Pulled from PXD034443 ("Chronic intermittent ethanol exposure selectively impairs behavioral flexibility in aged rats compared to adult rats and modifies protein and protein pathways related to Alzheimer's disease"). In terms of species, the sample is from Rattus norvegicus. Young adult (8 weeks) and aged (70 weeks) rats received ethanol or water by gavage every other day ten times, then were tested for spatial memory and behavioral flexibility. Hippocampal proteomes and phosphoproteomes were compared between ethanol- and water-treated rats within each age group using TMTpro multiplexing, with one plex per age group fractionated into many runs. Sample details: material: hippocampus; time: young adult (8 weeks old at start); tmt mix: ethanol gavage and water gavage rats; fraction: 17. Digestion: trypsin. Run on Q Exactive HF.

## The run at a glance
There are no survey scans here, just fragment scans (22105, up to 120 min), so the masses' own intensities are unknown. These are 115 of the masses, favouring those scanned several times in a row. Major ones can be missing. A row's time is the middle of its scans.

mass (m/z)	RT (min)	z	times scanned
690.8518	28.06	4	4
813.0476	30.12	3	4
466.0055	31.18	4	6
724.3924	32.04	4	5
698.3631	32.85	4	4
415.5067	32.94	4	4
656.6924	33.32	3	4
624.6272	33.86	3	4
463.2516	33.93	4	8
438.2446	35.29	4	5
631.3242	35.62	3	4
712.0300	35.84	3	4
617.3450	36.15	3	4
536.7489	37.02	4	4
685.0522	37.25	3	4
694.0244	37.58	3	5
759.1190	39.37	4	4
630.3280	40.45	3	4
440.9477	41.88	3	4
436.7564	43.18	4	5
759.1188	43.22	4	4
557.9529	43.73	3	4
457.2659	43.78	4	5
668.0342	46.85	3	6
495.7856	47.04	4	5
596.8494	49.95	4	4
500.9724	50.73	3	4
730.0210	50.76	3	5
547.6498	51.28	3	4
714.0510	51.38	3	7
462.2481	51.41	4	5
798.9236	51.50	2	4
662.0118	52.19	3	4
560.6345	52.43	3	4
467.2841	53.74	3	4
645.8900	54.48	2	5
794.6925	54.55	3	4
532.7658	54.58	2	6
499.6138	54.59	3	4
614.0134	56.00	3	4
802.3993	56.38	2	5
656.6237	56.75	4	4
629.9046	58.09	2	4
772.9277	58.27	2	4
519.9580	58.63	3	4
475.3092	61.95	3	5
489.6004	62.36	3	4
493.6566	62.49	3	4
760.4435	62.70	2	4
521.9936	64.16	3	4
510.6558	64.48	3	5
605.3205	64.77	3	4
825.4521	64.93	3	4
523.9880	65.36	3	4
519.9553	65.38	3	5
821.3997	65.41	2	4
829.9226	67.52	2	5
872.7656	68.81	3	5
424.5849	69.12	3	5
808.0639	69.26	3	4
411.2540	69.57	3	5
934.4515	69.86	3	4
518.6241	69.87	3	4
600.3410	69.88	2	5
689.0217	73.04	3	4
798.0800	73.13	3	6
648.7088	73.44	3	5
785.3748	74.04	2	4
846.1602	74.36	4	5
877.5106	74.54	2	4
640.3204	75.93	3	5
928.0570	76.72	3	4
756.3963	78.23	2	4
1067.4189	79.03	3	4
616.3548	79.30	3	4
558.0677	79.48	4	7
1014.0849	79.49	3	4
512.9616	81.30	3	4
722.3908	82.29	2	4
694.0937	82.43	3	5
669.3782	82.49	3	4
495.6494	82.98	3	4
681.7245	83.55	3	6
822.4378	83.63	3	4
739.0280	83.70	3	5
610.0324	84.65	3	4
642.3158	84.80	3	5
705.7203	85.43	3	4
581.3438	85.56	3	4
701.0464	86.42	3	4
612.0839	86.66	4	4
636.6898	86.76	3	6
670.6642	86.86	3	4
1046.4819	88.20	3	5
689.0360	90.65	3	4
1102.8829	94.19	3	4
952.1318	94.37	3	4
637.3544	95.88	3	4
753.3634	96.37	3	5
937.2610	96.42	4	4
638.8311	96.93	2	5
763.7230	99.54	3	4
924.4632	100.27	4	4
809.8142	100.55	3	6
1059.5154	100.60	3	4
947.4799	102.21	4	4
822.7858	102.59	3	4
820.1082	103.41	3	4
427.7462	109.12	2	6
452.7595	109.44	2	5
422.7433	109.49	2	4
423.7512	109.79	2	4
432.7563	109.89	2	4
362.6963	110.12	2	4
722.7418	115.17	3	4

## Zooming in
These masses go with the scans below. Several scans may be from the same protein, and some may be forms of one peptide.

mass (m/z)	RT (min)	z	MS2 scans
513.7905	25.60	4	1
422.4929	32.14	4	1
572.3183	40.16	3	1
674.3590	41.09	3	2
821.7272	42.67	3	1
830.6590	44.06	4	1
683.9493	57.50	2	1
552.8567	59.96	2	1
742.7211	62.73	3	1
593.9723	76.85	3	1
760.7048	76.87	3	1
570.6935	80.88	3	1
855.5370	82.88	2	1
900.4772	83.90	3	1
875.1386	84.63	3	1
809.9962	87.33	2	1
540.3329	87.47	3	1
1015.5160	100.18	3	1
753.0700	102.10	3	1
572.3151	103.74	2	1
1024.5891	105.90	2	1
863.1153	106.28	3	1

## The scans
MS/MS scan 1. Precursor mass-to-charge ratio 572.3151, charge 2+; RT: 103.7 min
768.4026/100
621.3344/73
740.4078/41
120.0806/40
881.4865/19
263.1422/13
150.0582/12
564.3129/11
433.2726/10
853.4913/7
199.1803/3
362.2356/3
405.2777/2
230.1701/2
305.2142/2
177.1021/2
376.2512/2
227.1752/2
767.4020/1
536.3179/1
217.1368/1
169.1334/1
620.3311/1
Top candidate: [TMTpro]-GAMGFILM
Estimated probability: 0.65
Not ruled out: [TMTpro]-GAMGFLLM, probability 0.35
The sequence fits with Ile and with Leu.
Source protein: Ras-related protein Rab-3C (Rab3c, P62824) (or a close relative)
Labelled peaks, taking the likeliest candidate: imm. F = 120.08; y1 = 150.06; int(IL-CO) = 199.18; int(IL) = 227.18; y2 = 263.14; tag ion = 305.21; b1 = 362.24; a2 = 405.28; b2 = 433.27; a3 = 536.32; b3 = 564.31; b4 = 621.33; a5 = 740.41; b5 = 768.40; a6 = 853.49; b6 = 881.49

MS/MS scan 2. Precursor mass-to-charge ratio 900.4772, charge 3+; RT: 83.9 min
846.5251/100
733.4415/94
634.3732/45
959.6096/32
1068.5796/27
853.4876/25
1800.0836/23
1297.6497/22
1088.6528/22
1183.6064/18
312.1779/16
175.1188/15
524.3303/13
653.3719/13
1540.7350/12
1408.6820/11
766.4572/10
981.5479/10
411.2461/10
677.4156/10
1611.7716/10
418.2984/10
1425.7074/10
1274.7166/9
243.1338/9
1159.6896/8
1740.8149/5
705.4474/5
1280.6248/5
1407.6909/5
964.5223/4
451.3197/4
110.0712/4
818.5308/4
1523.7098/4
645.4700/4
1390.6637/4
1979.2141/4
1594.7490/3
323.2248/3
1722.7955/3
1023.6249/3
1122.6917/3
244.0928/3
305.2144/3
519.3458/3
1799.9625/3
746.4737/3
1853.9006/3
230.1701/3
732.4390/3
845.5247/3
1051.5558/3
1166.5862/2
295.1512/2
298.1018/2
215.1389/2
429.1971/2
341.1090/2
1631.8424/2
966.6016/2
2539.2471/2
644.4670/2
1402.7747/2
Top candidate: [TMTpro]-LTDVILEADQNDSQSLELVHR
Estimated probability: 0.99
Source protein: Inositol-tetrakisphosphate 1-kinase (Itpk1, A0A0G2K7L4)
Labelled peaks: imm. H = 110.07; y1 = 175.12; int(LE-CO) = 215.14; int(LE) = 243.13; int(DQ) = 244.09; y2-NH3 = 295.15; tag ion = 305.21; y2 = 312.18; y3 = 411.25; b1 = 418.30; int(LEAD) = 429.20; b2 = 519.35; y4 = 524.33; b3 = 634.37; y5 = 653.37; a4 = 705.45; b4 = 733.44; y6 = 766.46; a5 = 818.53; b5 = 846.53; y7 = 853.49; b6 = 959.61; y8-NH3 = 964.52; y8 = 981.55; y9-NH3 = 1051.56; y9 = 1068.58; b7 = 1088.65; b8 = 1159.69; y10-NH3 = 1166.59; y10 = 1183.61; b9 = 1274.72; y11-NH3 = 1280.62; y11 = 1297.65; b10 = 1402.77; y12-H2O = 1407.69; y12-NH3 = 1408.68; y12 = 1425.71; y13-NH3 = 1523.71; y13 = 1540.74; y14-NH3 = 1594.75; y14 = 1611.77; b12 = 1631.84; y15-H2O = 1722.80; y15 = 1740.81; y16 = 1853.90

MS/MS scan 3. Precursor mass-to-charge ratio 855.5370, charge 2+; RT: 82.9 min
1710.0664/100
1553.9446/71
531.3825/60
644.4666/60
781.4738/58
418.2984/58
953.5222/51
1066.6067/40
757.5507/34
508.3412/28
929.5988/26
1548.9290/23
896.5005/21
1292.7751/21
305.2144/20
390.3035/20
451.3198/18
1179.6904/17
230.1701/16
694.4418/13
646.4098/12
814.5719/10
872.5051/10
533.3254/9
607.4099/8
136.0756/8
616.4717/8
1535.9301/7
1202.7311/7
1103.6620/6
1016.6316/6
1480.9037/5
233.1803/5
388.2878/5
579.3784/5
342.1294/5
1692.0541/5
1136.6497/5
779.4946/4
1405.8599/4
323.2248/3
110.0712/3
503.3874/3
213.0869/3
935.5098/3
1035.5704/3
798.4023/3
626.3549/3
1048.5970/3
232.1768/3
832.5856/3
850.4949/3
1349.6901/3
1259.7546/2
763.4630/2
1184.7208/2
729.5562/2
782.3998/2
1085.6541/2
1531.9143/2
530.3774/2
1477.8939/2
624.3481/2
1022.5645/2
Top candidate: [TMTpro]-ILIIGN[Deamidated]SSVGK[TMTpro]
Estimated probability: 0.40
Not ruled out: [TMTpro]-LLIIGN[Deamidated]SSVGK[TMTpro], probability 0.40; [TMTpro]-LLLIGN[Deamidated]SSVGK[TMTpro], probability 0.20
The sequence fits with Ile and with Leu.
Source protein: Ras-related protein Rab-3C (Rab3c, P62824) (or a close relative)
Labelled peaks, taking the likeliest candidate: tag ion = 305.21; a1 = 390.30; b1 = 418.30; y1 = 451.32; a2 = 503.39; y2 = 508.34; b2 = 531.38; y3 = 607.41; a3 = 616.47; b3 = 644.47; y4 = 694.44; a4 = 729.56; b4 = 757.55; y5-H2O = 763.46; y5 = 781.47; b5 = 814.57; y6 = 896.50; b6 = 929.60; y7-H2O = 935.51; y7 = 953.52; b7 = 1016.63; y8-H2O = 1048.60; y8 = 1066.61; b8-H2O = 1085.65; b8 = 1103.66; y9 = 1179.69; b9-H2O = 1184.72; b9 = 1202.73; b10 = 1259.75; y10 = 1292.78; p = 1710.07

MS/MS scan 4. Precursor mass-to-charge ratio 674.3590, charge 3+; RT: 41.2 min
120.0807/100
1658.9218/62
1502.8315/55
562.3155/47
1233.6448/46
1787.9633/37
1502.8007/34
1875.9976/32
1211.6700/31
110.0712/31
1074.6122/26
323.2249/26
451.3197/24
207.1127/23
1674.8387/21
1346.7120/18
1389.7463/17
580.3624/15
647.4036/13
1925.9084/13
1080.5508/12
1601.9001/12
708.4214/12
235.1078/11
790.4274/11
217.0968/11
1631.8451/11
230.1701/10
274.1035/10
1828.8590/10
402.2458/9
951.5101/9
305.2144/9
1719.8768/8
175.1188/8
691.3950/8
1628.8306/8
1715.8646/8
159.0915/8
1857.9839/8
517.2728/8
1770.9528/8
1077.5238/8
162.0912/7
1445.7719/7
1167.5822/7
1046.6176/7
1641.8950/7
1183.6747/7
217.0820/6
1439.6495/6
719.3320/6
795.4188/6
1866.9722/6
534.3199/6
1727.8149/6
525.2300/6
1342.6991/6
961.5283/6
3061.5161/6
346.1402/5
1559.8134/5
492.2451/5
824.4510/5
Top candidate: FSEGVLRPPSQDQEK[TMTpro]
Estimated probability: 0.90
Source protein: Tankyrase 1 binding protein 1 (Tnks1bp1, D3ZF26)
Labelled peaks: imm. F = 120.08; a2 = 207.11; b2-H2O = 217.10; b2 = 235.11; int(SEG) = 274.10; tag ion = 305.21; b3-H2O = 346.14; y1 = 451.32; int(PPSQD) = 525.23; y2 = 580.36; y3-NH3 = 691.40; y3 = 708.42; y5 = 951.51

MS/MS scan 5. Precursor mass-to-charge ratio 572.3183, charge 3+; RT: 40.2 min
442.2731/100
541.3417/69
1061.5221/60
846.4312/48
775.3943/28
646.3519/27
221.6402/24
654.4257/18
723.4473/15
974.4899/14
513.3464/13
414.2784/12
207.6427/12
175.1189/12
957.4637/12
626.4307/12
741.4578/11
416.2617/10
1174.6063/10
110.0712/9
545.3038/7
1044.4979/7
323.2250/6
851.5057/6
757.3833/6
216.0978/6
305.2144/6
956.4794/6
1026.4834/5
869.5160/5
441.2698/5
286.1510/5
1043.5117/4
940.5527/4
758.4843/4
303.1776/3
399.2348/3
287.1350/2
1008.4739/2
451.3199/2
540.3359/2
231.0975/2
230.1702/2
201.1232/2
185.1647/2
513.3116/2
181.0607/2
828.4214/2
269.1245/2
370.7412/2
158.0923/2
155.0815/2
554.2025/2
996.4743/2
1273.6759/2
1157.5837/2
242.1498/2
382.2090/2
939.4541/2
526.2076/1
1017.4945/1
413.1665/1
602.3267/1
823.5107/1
Top candidate: [TMTpro]-HVISQAETELQR
Estimated probability: 0.99
Source protein: CBY1 interacting BAR domain containing 1 (Cibar1, A0A8I6AE84)
Labelled peaks: imm. H = 110.07; y1-NH3 = 158.09; y1 = 175.12; int(IS) = 201.12; int(SQ) = 216.10; b1(2+) = 221.64; int(ET) = 231.10; int(LQ) = 242.15; int(SQA-H2O) = 269.12; y2-NH3 = 286.15; int(SQA) = 287.14; y2 = 303.18; tag ion = 305.21; y3-NH3 = 399.23; a1 = 414.28; y3 = 416.26; b1 = 442.27; a2 = 513.35; b2 = 541.34; y4 = 545.30; a3 = 626.43; y5 = 646.35; b3 = 654.43; b4-H2O = 723.45; b4 = 741.46; y6-H2O = 757.38; y6 = 775.39; y7-H2O = 828.42; y7 = 846.43; b5-H2O = 851.51; b5 = 869.52; b6 = 940.55; y8-H2O = 956.48; y8-NH3 = 957.46; y8 = 974.49; y9-H2O = 1043.51; y9-NH3 = 1044.50; y9 = 1061.52; y10-NH3 = 1157.58; y10 = 1174.61; y11 = 1273.68

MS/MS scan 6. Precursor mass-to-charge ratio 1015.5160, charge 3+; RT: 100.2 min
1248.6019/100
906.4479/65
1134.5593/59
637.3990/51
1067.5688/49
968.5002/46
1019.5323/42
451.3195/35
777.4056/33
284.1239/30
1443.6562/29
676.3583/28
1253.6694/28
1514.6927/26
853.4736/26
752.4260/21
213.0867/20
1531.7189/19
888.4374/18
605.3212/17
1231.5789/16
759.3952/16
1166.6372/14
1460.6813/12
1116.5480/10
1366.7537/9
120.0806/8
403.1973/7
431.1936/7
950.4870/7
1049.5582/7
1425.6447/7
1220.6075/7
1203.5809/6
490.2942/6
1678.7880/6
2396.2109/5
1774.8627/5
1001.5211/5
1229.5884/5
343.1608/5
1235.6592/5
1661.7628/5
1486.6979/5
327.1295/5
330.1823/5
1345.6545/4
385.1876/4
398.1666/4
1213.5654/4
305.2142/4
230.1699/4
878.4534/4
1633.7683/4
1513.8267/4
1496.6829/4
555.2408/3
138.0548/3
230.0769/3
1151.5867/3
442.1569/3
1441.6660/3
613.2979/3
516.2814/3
Top candidate: [TMTpro]-GQDATELDNPDAFLSVVDTDWK[TMTpro]
Estimated probability: 0.99
Source protein: NDRG family member 4 (Ndrg4, D3Z831)
Labelled peaks: imm. F = 120.08; int(PD) = 213.09; int(DN) = 230.08; int(PDA) = 284.12; tag ion = 305.21; int(DNP) = 327.13; int(LDN) = 343.16; int(NPDA) = 398.17; int(PDAF) = 431.19; int(DNPD) = 442.16; y1 = 451.32; b2 = 490.29; b3 = 605.32; y2 = 637.40; b4 = 676.36; y3 = 752.43; b5-H2O = 759.40; b5 = 777.41; y4 = 853.47; a6 = 878.45; b6-H2O = 888.44; b6 = 906.45; y5-H2O = 950.49; y5 = 968.50; b7-H2O = 1001.52; b7 = 1019.53; y6-H2O = 1049.56; y6 = 1067.57; b8-H2O = 1116.55; b8 = 1134.56; y7 = 1166.64; y19(2+) = 1220.61; b9-NH3 = 1231.58; y8-H2O = 1235.66; b9 = 1248.60; y8 = 1253.67; b10 = 1345.65; y9 = 1366.75; b11-NH3 = 1443.66; b11 = 1460.68; y10 = 1513.83; b12-NH3 = 1514.69; b12 = 1531.72; b13-NH3 = 1661.76; b13 = 1678.79

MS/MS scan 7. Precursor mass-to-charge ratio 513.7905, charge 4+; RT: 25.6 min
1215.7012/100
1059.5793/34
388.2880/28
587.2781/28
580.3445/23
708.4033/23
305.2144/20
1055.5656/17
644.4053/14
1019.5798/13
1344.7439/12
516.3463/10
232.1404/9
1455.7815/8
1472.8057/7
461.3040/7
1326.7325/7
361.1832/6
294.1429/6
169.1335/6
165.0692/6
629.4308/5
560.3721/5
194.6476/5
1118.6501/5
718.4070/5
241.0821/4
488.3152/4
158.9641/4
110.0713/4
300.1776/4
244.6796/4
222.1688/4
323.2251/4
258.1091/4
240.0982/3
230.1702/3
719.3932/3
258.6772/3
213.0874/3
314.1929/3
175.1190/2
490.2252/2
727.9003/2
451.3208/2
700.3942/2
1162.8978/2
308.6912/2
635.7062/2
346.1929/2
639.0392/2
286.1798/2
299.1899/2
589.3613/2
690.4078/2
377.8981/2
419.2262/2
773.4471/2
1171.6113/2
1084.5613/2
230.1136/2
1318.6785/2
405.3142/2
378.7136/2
Top candidate: M[Oxidation]K[TMTpro]QEPVK[TMTpro]PEEGR
Estimated probability: 0.99
Source protein: Transforming protein RhoA (Rhoa, P61589)
Labelled peaks: y1 = 175.12; int(QE-CO) = 230.11; y2 = 232.14; int(QE-H2O) = 240.10; int(QE) = 258.11; y5(2+) = 294.14; tag ion = 305.21; b3-NH3(2+) = 346.19; y3 = 361.18; b4(2+) = 419.23; y4 = 490.23; b2-CH4SO = 516.35; b2 = 580.34; y5 = 587.28; int(PVK[TMTpro]) = 629.43; y11(3+) = 635.71; b3-CH4SO = 644.41; int(K[TMTpro]QE) = 690.41; b3 = 708.40; y10-H2O(2+) = 727.90; b8-NH3(2+) = 773.45; y6 = 1019.58; y7 = 1118.65; y8 = 1215.70; y9-H2O = 1326.73; y9 = 1344.74; y10-NH3 = 1455.78; y10 = 1472.81

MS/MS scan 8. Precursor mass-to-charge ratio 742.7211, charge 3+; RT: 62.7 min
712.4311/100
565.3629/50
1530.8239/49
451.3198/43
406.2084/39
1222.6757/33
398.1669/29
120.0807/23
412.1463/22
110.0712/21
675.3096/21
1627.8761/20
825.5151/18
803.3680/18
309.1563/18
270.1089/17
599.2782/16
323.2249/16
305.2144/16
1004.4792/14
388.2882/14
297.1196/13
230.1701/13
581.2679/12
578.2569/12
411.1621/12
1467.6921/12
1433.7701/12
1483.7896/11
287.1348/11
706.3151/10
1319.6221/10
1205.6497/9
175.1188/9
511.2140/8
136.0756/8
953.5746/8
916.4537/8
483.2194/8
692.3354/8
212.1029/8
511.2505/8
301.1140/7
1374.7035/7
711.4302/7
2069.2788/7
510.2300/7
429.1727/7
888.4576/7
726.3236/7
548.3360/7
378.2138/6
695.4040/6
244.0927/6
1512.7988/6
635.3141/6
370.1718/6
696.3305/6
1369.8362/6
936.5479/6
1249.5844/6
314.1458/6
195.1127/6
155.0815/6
Top candidate: QGQDVAPPPNPGDQIFNK[TMTpro]
Estimated probability: 0.99
Source protein: Microtubule-associated protein RP/EB family member 3 (Mapre3, Q5XIT1)
Labelled peaks: imm. F = 120.08; int(PG) = 155.08; int(PP) = 195.11; int(PN) = 212.10; int(QD) = 244.09; int(PGD) = 270.11; b3-NH3 = 297.12; int(GQD) = 301.11; tag ion = 305.21; int(PPN) = 309.16; b3 = 314.15; int(PGDQ) = 398.17; int(PPPN) = 406.21; b4-H2O = 411.16; b4-NH3 = 412.15; b4 = 429.17; y1 = 451.32; b5-H2O = 510.23; b5-NH3 = 511.21; int(PGDQI) = 511.25; y2-NH3 = 548.34; y2 = 565.36; int(PPNPGD) = 578.26; b6-H2O = 581.27; b6 = 599.28; y3-NH3 = 695.40; b7 = 696.33; y3 = 712.43; y4 = 825.52; y5-NH3 = 936.55; y5 = 953.57; b10 = 1004.48; y8-NH3 = 1205.65; y8 = 1222.68; y10 = 1433.77; y11 = 1530.82; y12 = 1627.88

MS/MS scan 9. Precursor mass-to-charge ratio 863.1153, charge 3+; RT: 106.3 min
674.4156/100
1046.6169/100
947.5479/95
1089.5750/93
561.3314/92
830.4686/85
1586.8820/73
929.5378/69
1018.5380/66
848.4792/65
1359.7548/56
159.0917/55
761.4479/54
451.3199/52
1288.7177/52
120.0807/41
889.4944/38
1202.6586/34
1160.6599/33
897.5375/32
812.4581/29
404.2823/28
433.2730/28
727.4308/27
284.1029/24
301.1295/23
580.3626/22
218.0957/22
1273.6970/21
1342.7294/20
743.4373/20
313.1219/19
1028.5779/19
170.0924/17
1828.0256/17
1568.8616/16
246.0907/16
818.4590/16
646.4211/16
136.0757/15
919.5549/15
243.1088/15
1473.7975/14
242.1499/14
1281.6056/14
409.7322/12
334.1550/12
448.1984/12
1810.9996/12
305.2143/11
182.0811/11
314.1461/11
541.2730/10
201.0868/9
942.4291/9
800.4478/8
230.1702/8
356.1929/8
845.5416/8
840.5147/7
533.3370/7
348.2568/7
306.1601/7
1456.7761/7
Top candidate: [TMTpro]-QQISSVVNQANLQLFWNMY
Estimated probability: 0.99
Source protein: NDRG family member 4 (Ndrg4, D3Z831)
Labelled peaks: imm. F = 120.08; imm. Y = 136.08; imm. W = 159.09; y1 = 182.08; int(NM-CO) = 218.10; int(QI) = 242.15; int(NQ) = 243.11; int(NM) = 246.09; int(WN) = 301.13; tag ion = 305.21; int(FW-CO) = 306.16; y2 = 313.12; int(NQA) = 314.15; int(FW) = 334.16; int(NLQ) = 356.19; b1 = 433.27; int(FWN) = 448.20; a2 = 533.34; b2 = 561.33; a3 = 646.42; b3 = 674.42; b4-H2O = 743.44; b4 = 761.45; b5-H2O = 830.47; b5 = 848.48; a6 = 919.55; b6-H2O = 929.54; b6 = 947.55; b7 = 1046.62; b8 = 1160.66; b9 = 1288.72; b10-NH3 = 1342.73; b10 = 1359.75; b11-NH3 = 1456.78; b11 = 1473.80; b12-H2O = 1568.86; b12 = 1586.88; b14-NH3 = 1811.00; b14 = 1828.03

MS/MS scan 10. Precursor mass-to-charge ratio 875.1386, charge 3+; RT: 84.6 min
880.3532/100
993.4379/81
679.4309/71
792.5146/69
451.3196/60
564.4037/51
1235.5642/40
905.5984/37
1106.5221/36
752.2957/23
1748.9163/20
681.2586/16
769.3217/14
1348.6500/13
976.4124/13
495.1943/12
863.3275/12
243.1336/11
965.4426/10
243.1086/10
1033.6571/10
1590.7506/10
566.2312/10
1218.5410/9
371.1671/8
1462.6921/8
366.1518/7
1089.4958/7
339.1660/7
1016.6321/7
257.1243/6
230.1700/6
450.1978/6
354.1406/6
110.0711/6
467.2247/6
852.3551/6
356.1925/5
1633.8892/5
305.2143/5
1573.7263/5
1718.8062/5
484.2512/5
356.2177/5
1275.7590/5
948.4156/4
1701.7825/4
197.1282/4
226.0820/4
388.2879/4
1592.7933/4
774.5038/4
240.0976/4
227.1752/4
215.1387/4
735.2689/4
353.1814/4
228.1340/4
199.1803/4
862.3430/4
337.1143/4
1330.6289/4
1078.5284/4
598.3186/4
Top candidate: NGGHEADAQILELNQQLLDLK[TMTpro]
Estimated probability: 0.99
Source protein: Microtubule-associated protein RP/EB family member 3 (Mapre3, Q5XIT1)
Labelled peaks: imm. H = 110.07; int(IL-CO) = 199.18; int(LE-CO) = 215.14; int(IL) = 227.18; int(LN) = 228.13; int(NQ) = 243.11; int(LE) = 243.13; int(QQ) = 257.12; tag ion = 305.21; int(LNQ) = 356.19; int(ILE) = 356.22; b4 = 366.15; int(NQQ) = 371.17; y1 = 451.32; int(LNQQ) = 484.25; b5 = 495.19; y2 = 564.40; b6 = 566.23; y3 = 679.43; b7 = 681.26; b8-NH3 = 735.27; b8 = 752.30; y4-H2O = 774.50; y4 = 792.51; a9 = 852.36; b9-H2O = 862.34; b9-NH3 = 863.33; b9 = 880.35; y5 = 905.60; a10 = 965.44; b10-NH3 = 976.41; b10 = 993.44; y6-NH3 = 1016.63; y6 = 1033.66; b20-NH3(2+) = 1078.53; b11-NH3 = 1089.50; b11 = 1106.52; b12-NH3 = 1218.54; b12 = 1235.56; y8 = 1275.76; b13-H2O = 1330.63; b13 = 1348.65; b14 = 1462.69; b15-NH3 = 1573.73; b15 = 1590.75; b16-NH3 = 1701.78; b16 = 1718.81

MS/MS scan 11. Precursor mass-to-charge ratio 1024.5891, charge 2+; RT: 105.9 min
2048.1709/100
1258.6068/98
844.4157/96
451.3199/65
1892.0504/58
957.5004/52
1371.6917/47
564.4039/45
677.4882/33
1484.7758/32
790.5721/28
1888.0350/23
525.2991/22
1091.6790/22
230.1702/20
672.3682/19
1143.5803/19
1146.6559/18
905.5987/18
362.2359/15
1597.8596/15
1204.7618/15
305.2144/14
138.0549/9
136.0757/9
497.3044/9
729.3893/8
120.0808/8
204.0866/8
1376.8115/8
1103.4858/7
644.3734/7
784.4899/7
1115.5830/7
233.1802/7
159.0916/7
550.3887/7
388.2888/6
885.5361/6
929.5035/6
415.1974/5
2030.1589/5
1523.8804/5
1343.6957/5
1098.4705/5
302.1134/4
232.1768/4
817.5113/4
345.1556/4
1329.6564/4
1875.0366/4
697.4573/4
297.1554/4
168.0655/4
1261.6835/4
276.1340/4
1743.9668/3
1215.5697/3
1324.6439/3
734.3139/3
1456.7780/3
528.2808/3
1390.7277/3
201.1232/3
Top candidate: [TMTpro]-GYFGDIWDIILK[TMTpro]
Estimated probability: 0.99
Source protein: Fatty-acid amide hydrolase 1 (Faah, P97612)
Labelled peaks: imm. F = 120.08; imm. Y = 136.08; imm. W = 159.09; int(WD) = 302.11; tag ion = 305.21; b1 = 362.24; int(DIW) = 415.20; y1 = 451.32; a2 = 497.30; b2 = 525.30; int(IWDI) = 528.28; y2 = 564.40; a3 = 644.37; b3 = 672.37; y3 = 677.49; b4 = 729.39; y4 = 790.57; b5 = 844.42; y5 = 905.60; a6 = 929.50; b6 = 957.50; y6 = 1091.68; a7 = 1115.58; b7 = 1143.58; y7 = 1204.76; b8 = 1258.61; a9 = 1343.70; b9 = 1371.69; y9 = 1376.81; a10 = 1456.78; b10 = 1484.78; y10 = 1523.88; b11 = 1597.86; p = 2048.17

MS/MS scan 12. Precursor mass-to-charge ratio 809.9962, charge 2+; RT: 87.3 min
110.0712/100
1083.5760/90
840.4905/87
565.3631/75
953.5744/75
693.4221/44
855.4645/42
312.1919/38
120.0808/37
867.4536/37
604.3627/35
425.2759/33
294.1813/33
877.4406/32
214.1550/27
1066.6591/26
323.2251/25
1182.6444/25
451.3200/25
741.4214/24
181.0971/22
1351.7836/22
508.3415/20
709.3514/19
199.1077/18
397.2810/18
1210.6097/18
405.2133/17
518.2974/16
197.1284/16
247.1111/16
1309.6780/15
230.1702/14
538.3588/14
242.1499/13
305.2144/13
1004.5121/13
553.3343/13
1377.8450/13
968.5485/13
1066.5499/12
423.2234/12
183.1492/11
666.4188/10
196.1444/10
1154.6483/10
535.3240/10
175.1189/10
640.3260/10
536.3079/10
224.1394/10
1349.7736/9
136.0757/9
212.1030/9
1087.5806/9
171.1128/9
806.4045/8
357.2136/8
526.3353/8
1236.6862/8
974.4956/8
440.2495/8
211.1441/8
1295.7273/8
Top candidate: QLPTLILFQGGK[TMTpro]
Estimated probability: 0.99
Source protein: Thioredoxin-related transmembrane protein 2 (Tmx2, Q5XIK2)
Labelled peaks: imm. F = 120.08; a2 = 214.16; b2-H2O = 224.14; b2 = 242.15; int(LPT-H2O) = 294.18; tag ion = 305.21; int(LPT) = 312.19; b4-NH3 = 423.22; int(LPTL) = 425.28; b4 = 440.25; y1 = 451.32; y2 = 508.34; b5-H2O = 535.32; b5-NH3 = 536.31; int(PTLIL) = 538.36; b5 = 553.33; y3 = 565.36; b6 = 666.42; y4 = 693.42; y5 = 840.49; y6 = 953.57; y7 = 1066.66; y10 = 1377.85

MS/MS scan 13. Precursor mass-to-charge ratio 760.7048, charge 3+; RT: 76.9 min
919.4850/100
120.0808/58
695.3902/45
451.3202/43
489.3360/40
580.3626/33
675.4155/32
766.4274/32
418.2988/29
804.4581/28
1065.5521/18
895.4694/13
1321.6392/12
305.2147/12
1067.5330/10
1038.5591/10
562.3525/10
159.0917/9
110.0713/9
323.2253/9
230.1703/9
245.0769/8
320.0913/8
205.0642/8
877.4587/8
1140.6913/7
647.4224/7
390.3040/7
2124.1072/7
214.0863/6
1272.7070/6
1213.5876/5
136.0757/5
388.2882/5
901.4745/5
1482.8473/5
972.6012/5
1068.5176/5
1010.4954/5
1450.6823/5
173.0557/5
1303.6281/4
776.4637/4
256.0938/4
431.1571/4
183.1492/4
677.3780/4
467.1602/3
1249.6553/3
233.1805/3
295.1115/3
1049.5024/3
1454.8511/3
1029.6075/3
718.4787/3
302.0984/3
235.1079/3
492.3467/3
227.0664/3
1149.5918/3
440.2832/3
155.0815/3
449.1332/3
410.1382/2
Top candidate: [TMTpro]-IAWEDFM[Oxidation]GDEADEK[TMTpro]
Estimated probability: 0.99
Source protein: Claudin domain containing 1 (Cldnd1, G3V674)
Labelled peaks: imm. F = 120.08; imm. W = 159.09; int(GD) = 173.06; int(M[Oxidation]G) = 205.06; int(ED-H2O) = 227.07; int(ED) = 245.08; int(FM[Oxidation]) = 295.11; int(GDE) = 302.10; tag ion = 305.21; int(M[Oxidation]GD) = 320.09; a1 = 390.30; int(DFM[Oxidation]) = 410.14; b1 = 418.30; int(WED) = 431.16; int(M[Oxidation]GDE) = 449.13; y1 = 451.32; int(DFM[Oxidation]G) = 467.16; b2 = 489.34; y2-H2O = 562.35; y2 = 580.36; a3 = 647.42; b3 = 675.42; y3-H2O = 677.38; y3 = 695.39; y4 = 766.43; a4 = 776.46; b4 = 804.46; y5-H2O = 877.46; y5 = 895.47; b5-H2O = 901.47; b5 = 919.49; y6 = 1010.50; y7-H2O = 1049.50; b7-CH4SO = 1149.59; b7 = 1213.59; b9-CH4SO = 1321.64; b10-CH4SO = 1450.68

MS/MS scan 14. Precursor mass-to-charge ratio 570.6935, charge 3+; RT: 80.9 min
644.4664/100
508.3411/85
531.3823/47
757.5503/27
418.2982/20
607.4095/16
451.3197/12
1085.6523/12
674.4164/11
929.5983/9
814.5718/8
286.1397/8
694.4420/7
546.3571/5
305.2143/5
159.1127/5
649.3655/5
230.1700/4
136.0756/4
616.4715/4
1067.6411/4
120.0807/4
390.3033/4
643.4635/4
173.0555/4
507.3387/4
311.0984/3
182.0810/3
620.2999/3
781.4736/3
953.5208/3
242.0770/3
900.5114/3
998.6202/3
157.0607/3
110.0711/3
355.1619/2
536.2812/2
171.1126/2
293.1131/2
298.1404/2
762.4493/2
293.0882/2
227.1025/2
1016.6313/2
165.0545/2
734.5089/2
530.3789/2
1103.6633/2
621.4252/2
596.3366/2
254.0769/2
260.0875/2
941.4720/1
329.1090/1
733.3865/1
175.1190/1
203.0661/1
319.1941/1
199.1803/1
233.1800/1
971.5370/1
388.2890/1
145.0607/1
Top candidate: [TMTpro]-ILIIGN[Deamidated]SSVGK[TMTpro]
Estimated probability: 0.40
Not ruled out: [TMTpro]-LLIIGN[Deamidated]SSVGK[TMTpro], probability 0.40; [TMTpro]-LLLIGN[Deamidated]SSVGK[TMTpro], probability 0.20
The sequence fits with Ile and with Leu.
Source protein: Ras-related protein Rab-3C (Rab3c, P62824) (or a close relative)
Labelled peaks, taking the likeliest candidate: int(GN[Deamidated]-CO) = 145.06; int(IG) = 171.11; int(GN[Deamidated]) = 173.06; int(N[Deamidated]S) = 203.07; int(GN[Deamidated]S-H2O) = 242.08; int(GN[Deamidated]S) = 260.09; int(IGN[Deamidated]) = 286.14; tag ion = 305.21; a1 = 390.30; b1 = 418.30; y1 = 451.32; y2 = 508.34; b2 = 531.38; y3 = 607.41; a3 = 616.47; b3 = 644.47; y4 = 694.44; b4 = 757.55; y5 = 781.47; b5 = 814.57; b6 = 929.60; y7 = 953.52; b7-H2O = 998.62; b7 = 1016.63; b8-H2O = 1085.65; b8 = 1103.66

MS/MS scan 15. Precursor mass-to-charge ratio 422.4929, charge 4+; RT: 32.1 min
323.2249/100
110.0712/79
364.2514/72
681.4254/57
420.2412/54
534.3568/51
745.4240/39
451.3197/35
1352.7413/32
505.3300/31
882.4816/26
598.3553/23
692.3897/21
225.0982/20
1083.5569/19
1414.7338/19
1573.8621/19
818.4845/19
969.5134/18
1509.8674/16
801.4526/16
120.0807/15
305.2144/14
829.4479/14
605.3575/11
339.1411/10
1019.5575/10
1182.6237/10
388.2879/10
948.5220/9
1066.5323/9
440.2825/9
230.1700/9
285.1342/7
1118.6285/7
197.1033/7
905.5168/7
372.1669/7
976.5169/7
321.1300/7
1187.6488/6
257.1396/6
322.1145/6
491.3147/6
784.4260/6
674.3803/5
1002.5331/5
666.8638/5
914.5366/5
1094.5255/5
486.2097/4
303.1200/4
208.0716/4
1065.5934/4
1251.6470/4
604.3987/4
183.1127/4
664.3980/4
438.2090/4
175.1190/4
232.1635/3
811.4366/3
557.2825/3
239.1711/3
Top candidate: [TMTpro]-LSVNSHFM[Oxidation]K[TMTpro]
Estimated probability: 0.99
Source protein: Acyl carrier protein (Ndufab1, A0ABK0LSE6)
Labelled peaks: imm. H = 110.07; imm. F = 120.08; tag ion = 305.21; int(NSH-H2O) = 321.13; int(NSH) = 339.14; int(SHF) = 372.17; int(VNSH) = 438.21; y1 = 451.32; int(NSHF) = 486.21; b2 = 505.33; y2-CH4SO = 534.36; y2 = 598.36; b3 = 604.40; y3-CH4SO = 681.43; y3 = 745.42; y4-CH4SO = 818.48; y4 = 882.48; y5-CH4SO = 905.52; y5 = 969.51; y6-CH4SO = 1019.56; y6-NH3 = 1066.53; y6 = 1083.56; y7-CH4SO = 1118.63; y7 = 1182.62; y8-H2O = 1251.65

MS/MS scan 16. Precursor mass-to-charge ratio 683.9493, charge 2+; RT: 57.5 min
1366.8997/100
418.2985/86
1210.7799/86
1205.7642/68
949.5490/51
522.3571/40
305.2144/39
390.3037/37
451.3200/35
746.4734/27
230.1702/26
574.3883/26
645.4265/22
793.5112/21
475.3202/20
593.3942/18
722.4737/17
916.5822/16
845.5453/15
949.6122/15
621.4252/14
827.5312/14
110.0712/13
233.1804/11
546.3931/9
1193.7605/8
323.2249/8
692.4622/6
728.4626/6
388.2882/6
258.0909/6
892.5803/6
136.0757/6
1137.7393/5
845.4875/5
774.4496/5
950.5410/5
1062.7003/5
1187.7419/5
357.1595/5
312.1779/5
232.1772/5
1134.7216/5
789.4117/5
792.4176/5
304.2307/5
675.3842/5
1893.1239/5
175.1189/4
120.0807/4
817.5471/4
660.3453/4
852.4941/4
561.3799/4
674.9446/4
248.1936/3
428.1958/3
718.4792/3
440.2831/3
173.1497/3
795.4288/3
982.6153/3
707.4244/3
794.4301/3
Top candidate: [TMTpro]-LGVATVAK[TMTpro]
Estimated probability: 0.99
Source protein: Paxillin (Pxn, Q66H76)
Labelled peaks: tag ion = 305.21; a1 = 390.30; b1 = 418.30; y1 = 451.32; b2 = 475.32; y2 = 522.36; a3 = 546.39; b3 = 574.39; y3 = 621.43; b4 = 645.43; p-H2O(2+) = 674.94; a5 = 718.48; y4 = 722.47; b5-H2O = 728.46; b5 = 746.47; y5 = 793.51; a6 = 817.55; b6-H2O = 827.53; b6 = 845.55; y6 = 892.58; b7 = 916.58; p = 1366.90
Likely interfering peptide: [TMTpro]-LPC[Carbamidomethyl]VAAK[TMTpro], 2+, precursor 683.92. Ions: y3 = 593.39; b3 = 675.38; y4 = 692.46; b4 = 774.45; b5 = 845.49; y5 = 852.49; y6 = 949.55

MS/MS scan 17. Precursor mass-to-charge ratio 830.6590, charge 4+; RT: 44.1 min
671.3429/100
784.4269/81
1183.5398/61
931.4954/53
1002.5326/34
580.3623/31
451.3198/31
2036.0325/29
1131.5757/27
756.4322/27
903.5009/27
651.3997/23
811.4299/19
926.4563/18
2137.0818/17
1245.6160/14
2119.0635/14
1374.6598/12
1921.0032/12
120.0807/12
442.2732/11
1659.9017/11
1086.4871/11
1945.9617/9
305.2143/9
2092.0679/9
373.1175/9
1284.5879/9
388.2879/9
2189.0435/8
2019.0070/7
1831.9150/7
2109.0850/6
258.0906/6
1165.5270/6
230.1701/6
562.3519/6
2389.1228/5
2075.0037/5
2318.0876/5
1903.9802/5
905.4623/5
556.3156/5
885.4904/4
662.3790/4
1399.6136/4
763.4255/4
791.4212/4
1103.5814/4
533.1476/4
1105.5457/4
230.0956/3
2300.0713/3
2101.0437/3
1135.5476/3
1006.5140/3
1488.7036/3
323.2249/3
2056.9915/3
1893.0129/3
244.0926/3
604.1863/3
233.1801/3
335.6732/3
Top candidate: [TMTpro]-HGGDLFAENENK[TMTpro]DTPC[Carbamidomethyl]DC[Carbamidomethyl]AEK[TMTpro]
Estimated probability: 0.99
Source protein: Ankyrin repeat and IBR domain-containing protein 1 (Ankib1, D4A731)
Labelled peaks: imm. F = 120.08; int(PC[Carbamidomethyl]-CO) = 230.10; int(EN) = 244.09; int(PC[Carbamidomethyl]) = 258.09; tag ion = 305.21; int(PC[Carbamidomethyl]D) = 373.12; b1 = 442.27; y1 = 451.32; int(PC[Carbamidomethyl]DC[Carbamidomethyl]) = 533.15; b3 = 556.32; y2-H2O = 562.35; y2 = 580.36; int(PC[Carbamidomethyl]DC[Carbamidomethyl]A) = 604.19; y3 = 651.40; int(NK[TMTpro]D) = 662.38; b4 = 671.34; a5 = 756.43; int(NK[TMTpro]DT) = 763.43; b5 = 784.43; int(ENK[TMTpro]D) = 791.42; y4 = 811.43; a6 = 903.50; y5 = 926.46; b6 = 931.50; b7 = 1002.53; y6 = 1086.49; a8 = 1103.58; b8 = 1131.58; y7-H2O = 1165.53; y7 = 1183.54; b9 = 1245.62; y8 = 1284.59; b10 = 1374.66; y9 = 1399.61; b11 = 1488.70; y10 = 1831.92; a12 = 1893.01; b12-NH3 = 1903.98; b12 = 1921.00; y11 = 1945.96; b13-NH3 = 2019.01; b13 = 2036.03; y12-H2O = 2056.99; y12 = 2075.00; a14 = 2109.09; b14-H2O = 2119.06; b14 = 2137.08; y13 = 2189.04; y14-H2O = 2300.07; y14 = 2318.09; y15 = 2389.12

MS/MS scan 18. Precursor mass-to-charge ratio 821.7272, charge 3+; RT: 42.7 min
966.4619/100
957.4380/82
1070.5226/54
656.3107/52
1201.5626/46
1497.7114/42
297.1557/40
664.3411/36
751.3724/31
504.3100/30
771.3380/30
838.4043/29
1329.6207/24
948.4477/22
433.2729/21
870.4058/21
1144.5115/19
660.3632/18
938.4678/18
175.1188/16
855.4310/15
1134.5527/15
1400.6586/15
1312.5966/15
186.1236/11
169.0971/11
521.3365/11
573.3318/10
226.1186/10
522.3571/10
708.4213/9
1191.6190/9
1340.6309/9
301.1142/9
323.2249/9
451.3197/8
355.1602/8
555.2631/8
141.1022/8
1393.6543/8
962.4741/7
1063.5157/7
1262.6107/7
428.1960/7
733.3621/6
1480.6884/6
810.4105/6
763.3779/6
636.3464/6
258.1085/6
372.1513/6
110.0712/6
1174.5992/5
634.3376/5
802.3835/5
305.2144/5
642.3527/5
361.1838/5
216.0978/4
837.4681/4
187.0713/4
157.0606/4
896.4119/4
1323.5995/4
Top candidate: [TMTpro]-QAC[Carbamidomethyl]SSQPAQMLSVDTGHADR
Estimated probability: 0.99
Source protein: non-specific serine/threonine protein kinase (Ttbk1, A0A8I5ZQS3)
Labelled peaks: imm. H = 110.07; int(PA-CO) = 141.10; int(PA) = 169.10; y1 = 175.12; int(AD) = 187.07; int(SQ) = 216.10; int(QP) = 226.12; int(QPA) = 297.16; tag ion = 305.21; y3 = 361.18; int(PAQM) = 428.20; b1 = 433.27; b2 = 504.31; y5 = 555.26; a3 = 636.35; y6 = 656.31; b3 = 664.34; b4-H2O = 733.36; b4 = 751.37; y7 = 771.34; a5 = 810.41; b5 = 838.40; y8 = 870.41; a6 = 938.47; b6-H2O = 948.45; y9 = 957.44; b6 = 966.46; b7 = 1063.52; y10 = 1070.52; b8 = 1134.55; y11 = 1201.56; b9 = 1262.61; y12-NH3 = 1312.60; y12 = 1329.62; b10 = 1393.65; y13 = 1400.66; y14-NH3 = 1480.69; y14 = 1497.71
Likely interfering peptide: [TMTpro]-AEEEQAC[Carbamidomethyl]PVPQEEEEEVR, 3+, precursor 821.38. Ions: b3 = 634.34; b4 = 763.38; b6 = 962.47; y9 = 1144.51; y11 = 1340.63

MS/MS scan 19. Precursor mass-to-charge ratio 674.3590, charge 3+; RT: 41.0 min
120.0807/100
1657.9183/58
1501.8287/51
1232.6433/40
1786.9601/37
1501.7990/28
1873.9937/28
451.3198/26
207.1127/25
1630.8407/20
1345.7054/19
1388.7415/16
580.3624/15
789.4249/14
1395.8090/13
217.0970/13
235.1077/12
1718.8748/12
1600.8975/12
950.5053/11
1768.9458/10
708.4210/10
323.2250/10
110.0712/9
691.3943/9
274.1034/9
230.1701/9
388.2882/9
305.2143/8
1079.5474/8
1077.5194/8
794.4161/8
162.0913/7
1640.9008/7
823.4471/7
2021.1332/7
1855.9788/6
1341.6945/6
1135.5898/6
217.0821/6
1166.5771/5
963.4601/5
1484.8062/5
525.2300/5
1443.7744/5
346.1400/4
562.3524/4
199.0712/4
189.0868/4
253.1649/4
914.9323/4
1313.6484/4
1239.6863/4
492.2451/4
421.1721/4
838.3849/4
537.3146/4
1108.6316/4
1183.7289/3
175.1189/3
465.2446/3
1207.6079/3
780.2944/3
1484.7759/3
The same precursor as scan 4 and at about the same time. The peaks in common include that scan's b2, y1, y2 and y3.
Top candidate: FSEGVLRPPSQDQEK[TMTpro]
Estimated probability: 0.99
Source protein: Tankyrase 1 binding protein 1 (Tnks1bp1, D3ZF26)
Labelled peaks: imm. F = 120.08; int(SE-CO) = 189.09; int(SE-H2O) = 199.07; a2 = 207.11; int(SE) = 217.08; b2-H2O = 217.10; b2 = 235.11; int(SEG) = 274.10; tag ion = 305.21; b3-H2O = 346.14; b4 = 421.17; y1 = 451.32; int(PPSQD) = 525.23; y2-H2O = 562.35; y2 = 580.36; y3-NH3 = 691.39; y3 = 708.42; b7 = 789.42; y4 = 823.45; y7 = 1135.59; y8 = 1232.64; b12 = 1313.65; y9 = 1388.74; y10-NH3 = 1484.81; y10 = 1501.83; y11 = 1600.90; y12-NH3 = 1640.90; y12 = 1657.92; y13-H2O = 1768.95; y13 = 1786.96; y14-H2O = 1855.98; y14 = 1873.99

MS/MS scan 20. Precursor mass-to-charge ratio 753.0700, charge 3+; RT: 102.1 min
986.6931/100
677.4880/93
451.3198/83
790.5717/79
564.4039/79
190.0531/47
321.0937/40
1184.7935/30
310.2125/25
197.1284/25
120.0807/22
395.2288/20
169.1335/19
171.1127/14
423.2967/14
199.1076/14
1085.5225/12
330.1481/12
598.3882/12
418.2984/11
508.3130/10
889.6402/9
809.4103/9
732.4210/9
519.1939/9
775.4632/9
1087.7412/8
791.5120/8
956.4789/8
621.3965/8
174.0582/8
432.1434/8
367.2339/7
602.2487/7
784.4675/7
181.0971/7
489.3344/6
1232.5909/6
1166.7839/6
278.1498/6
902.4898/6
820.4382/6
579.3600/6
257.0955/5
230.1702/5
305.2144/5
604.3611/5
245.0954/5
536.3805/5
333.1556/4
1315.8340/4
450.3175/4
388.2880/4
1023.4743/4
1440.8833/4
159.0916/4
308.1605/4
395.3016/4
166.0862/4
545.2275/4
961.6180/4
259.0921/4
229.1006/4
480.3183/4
Top candidate: [TMTpro]-FQDNFEFIQWFK[TMTpro]
Estimated probability: 0.99
Source protein: Microtubule-associated protein RP/EB family member 3 (Mapre3, Q5XIT1)
Labelled peaks: imm. F = 120.08; imm. W = 159.09; tag ion = 305.21; y1 = 451.32; y2 = 598.39; y3 = 784.47; b4 = 809.41; b5 = 956.48; b6 = 1085.52; b7 = 1232.59

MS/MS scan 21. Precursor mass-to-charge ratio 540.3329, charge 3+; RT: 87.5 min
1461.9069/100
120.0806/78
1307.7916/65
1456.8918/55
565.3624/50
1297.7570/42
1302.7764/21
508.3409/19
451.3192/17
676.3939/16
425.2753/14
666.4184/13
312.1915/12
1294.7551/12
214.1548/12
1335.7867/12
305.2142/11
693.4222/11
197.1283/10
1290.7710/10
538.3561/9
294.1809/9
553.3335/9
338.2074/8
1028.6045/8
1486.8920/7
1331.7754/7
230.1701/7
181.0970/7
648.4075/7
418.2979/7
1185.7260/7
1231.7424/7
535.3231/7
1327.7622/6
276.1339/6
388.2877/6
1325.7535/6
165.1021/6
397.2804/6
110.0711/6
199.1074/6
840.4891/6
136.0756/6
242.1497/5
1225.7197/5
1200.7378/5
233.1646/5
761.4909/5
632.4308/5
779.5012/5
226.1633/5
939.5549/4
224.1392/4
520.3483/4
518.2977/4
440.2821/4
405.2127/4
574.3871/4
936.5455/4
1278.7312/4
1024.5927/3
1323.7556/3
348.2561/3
Same neutral mass as scan 12, at another charge and at about the same time. Shared peaks include that scan's b2, b5, b6, y1, y2, y3, y4 and y5.
Top candidate: QLPTLILFQGGK[TMTpro]
Estimated probability: 0.99
Source protein: Thioredoxin-related transmembrane protein 2 (Tmx2, Q5XIK2)
Labelled peaks: imm. F = 120.08; a2 = 214.15; b2-H2O = 224.14; y1(2+) = 226.16; b2 = 242.15; int(LPT-H2O) = 294.18; tag ion = 305.21; int(LPT) = 312.19; int(LPTL) = 425.28; y1 = 451.32; y2 = 508.34; b5-H2O = 535.32; int(PTLIL) = 538.36; b5 = 553.33; y3 = 565.36; b6-H2O = 648.41; b6 = 666.42; y4-NH3 = 676.39; y4 = 693.42; b7-H2O = 761.49; b7 = 779.50; y5 = 840.49; y6-NH3 = 936.55

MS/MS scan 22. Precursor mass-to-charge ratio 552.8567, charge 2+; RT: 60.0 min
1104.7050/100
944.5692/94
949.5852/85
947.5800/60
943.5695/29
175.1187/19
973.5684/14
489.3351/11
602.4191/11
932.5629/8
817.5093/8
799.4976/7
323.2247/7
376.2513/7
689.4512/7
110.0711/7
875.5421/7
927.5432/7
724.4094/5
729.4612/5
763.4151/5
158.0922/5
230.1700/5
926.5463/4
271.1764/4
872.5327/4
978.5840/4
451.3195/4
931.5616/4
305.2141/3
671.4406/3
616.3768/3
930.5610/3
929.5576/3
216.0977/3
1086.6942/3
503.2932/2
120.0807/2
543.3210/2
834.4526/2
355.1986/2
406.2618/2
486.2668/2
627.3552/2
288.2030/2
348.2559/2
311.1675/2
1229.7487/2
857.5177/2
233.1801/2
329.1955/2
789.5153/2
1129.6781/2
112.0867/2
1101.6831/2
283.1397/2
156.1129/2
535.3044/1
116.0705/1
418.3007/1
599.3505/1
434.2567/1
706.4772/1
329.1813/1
Top candidate: [TMTpro]-ALLSQLR
Estimated probability: 0.99
Source protein: Solute carrier family 12 member 9 (Slc12a9, Q66HR0)
Labelled peaks: imm. R-NH3 = 112.09; y1-NH3 = 158.09; y1 = 175.12; y2-NH3 = 271.18; y2 = 288.20; tag ion = 305.21; a1 = 348.26; b1 = 376.25; y4-NH3 = 486.27; b2 = 489.34; y4 = 503.29; y5-NH3 = 599.35; b3 = 602.42; y5 = 616.38; b4-H2O = 671.44; b4 = 689.45; y6 = 729.46; a5 = 789.52; b5-H2O = 799.50; b5 = 817.51; p = 1104.71

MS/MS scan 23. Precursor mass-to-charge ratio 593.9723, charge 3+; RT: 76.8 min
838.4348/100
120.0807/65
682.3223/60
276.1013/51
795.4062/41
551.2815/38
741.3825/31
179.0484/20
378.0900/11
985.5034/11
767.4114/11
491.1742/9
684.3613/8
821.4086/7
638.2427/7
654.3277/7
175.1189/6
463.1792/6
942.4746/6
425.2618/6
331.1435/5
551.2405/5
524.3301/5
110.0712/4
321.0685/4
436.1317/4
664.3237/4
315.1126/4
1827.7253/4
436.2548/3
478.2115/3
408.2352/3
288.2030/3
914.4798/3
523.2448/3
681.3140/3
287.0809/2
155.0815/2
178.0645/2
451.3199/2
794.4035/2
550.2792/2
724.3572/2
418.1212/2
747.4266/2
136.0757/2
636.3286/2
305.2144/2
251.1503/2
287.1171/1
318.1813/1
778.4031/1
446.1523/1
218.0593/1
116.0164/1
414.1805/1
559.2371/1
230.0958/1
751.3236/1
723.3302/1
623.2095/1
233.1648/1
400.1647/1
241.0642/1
Top candidate: [TMTpro]-MDMLFPGC[Carbamidomethyl]VHLR
Estimated probability: 0.99
Source protein: Microtubule-associated protein RP/EB family member 3 (Mapre3, Q5XIT1)
Labelled peaks: imm. H = 110.07; imm. F = 120.08; int(PG) = 155.08; y1 = 175.12; int(GC[Carbamidomethyl]) = 218.06; int(HL) = 251.15; y2 = 288.20; tag ion = 305.21; int(PGC[Carbamidomethyl]) = 315.11; y3-NH3 = 408.24; int(PGC[Carbamidomethyl]V) = 414.18; y3 = 425.26; b1 = 436.25; y4 = 524.33; int(PGC[Carbamidomethyl]VH) = 551.24; b2 = 551.28; a3 = 654.33; int(PGC[Carbamidomethyl]VHL) = 664.32; b3 = 682.32; y5 = 684.36; y6-NH3 = 724.36; y6 = 741.38; a4 = 767.41; b4 = 795.41; y7-NH3 = 821.41; y7 = 838.43; a5 = 914.48; b5 = 942.47; y8 = 985.50

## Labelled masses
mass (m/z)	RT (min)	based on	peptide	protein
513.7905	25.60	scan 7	M[Oxidation]K[TMTpro]QEPVK[TMTpro]PEEGR	Rhoa
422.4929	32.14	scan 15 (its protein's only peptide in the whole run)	[TMTpro]-LSVNSHFM[Oxidation]K[TMTpro]	Ndufab1 (rests on one peptide)
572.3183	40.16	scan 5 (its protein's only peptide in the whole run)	[TMTpro]-HVISQAETELQR	Cibar1 (rests on one peptide)
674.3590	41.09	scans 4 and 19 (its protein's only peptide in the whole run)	FSEGVLRPPSQDQEK[TMTpro]	Tnks1bp1 (rests on one peptide)
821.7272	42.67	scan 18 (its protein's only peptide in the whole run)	[TMTpro]-QAC[Carbamidomethyl]SSQPAQMLSVDTGHADR	Ttbk1 (rests on one peptide)
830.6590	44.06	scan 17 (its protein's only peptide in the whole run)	[TMTpro]-HGGDLFAENENK[TMTpro]DTPC[Carbamidomethyl]DC[Carbamidomethyl]AEK[TMTpro]	Ankib1 (rests on one peptide)
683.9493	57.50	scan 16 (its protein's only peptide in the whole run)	[TMTpro]-LGVATVAK[TMTpro]	Pxn (rests on one peptide)
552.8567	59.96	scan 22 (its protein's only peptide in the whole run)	[TMTpro]-ALLSQLR	Slc12a9 (rests on one peptide)
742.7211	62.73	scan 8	QGQDVAPPPNPGDQIFNK[TMTpro]	Mapre3
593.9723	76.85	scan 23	[TMTpro]-MDMLFPGC[Carbamidomethyl]VHLR	Mapre3
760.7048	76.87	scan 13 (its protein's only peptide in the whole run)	[TMTpro]-IAWEDFM[Oxidation]GDEADEK[TMTpro]	Cldnd1 (rests on one peptide)
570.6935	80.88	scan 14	[TMTpro]-ILIIGN[Deamidated]SSVGK[TMTpro] (I or L uncertain)	Rab3c (or a close relative)
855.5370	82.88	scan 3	[TMTpro]-ILIIGN[Deamidated]SSVGK[TMTpro] (I or L uncertain)	Rab3c (or a close relative)
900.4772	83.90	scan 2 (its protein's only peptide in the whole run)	[TMTpro]-LTDVILEADQNDSQSLELVHR	Itpk1 (rests on one peptide)
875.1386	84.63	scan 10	NGGHEADAQILELNQQLLDLK[TMTpro]	Mapre3
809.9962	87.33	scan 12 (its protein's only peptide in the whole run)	QLPTLILFQGGK[TMTpro]	Tmx2 (rests on one peptide)
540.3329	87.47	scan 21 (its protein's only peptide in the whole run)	QLPTLILFQGGK[TMTpro]	Tmx2 (rests on one peptide)
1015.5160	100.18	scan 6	[TMTpro]-GQDATELDNPDAFLSVVDTDWK[TMTpro]	Ndrg4
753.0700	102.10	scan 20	[TMTpro]-FQDNFEFIQWFK[TMTpro]	Mapre3
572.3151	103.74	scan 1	[TMTpro]-GAMGFILM (I or L uncertain)	Rab3c (or a close relative)
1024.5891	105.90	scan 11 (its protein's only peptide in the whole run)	[TMTpro]-GYFGDIWDIILK[TMTpro]	Faah (rests on one peptide)
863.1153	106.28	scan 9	[TMTpro]-QQISSVVNQANLQLFWNMY	Ndrg4

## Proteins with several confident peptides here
- Scans 1, 3 and 14: 2 peptides of Ras-related protein Rab-3C (Rab3c, P62824). These scans cover residues 33-43 and 102-109 of its 227 residues. Each could also come from a close relative.
- Scans 6 and 9: 2 peptides of NDRG family member 4 (Ndrg4, D3Z831). These scans cover residues 38-59 and 253-271 of its 405 residues.
- Scans 8, 10, 20 and 23: 4 peptides of Microtubule-associated protein RP/EB family member 3 (Mapre3, Q5XIT1). These scans cover residues 48-59, 101-112, 131-148 and 193-213 of its 281 residues.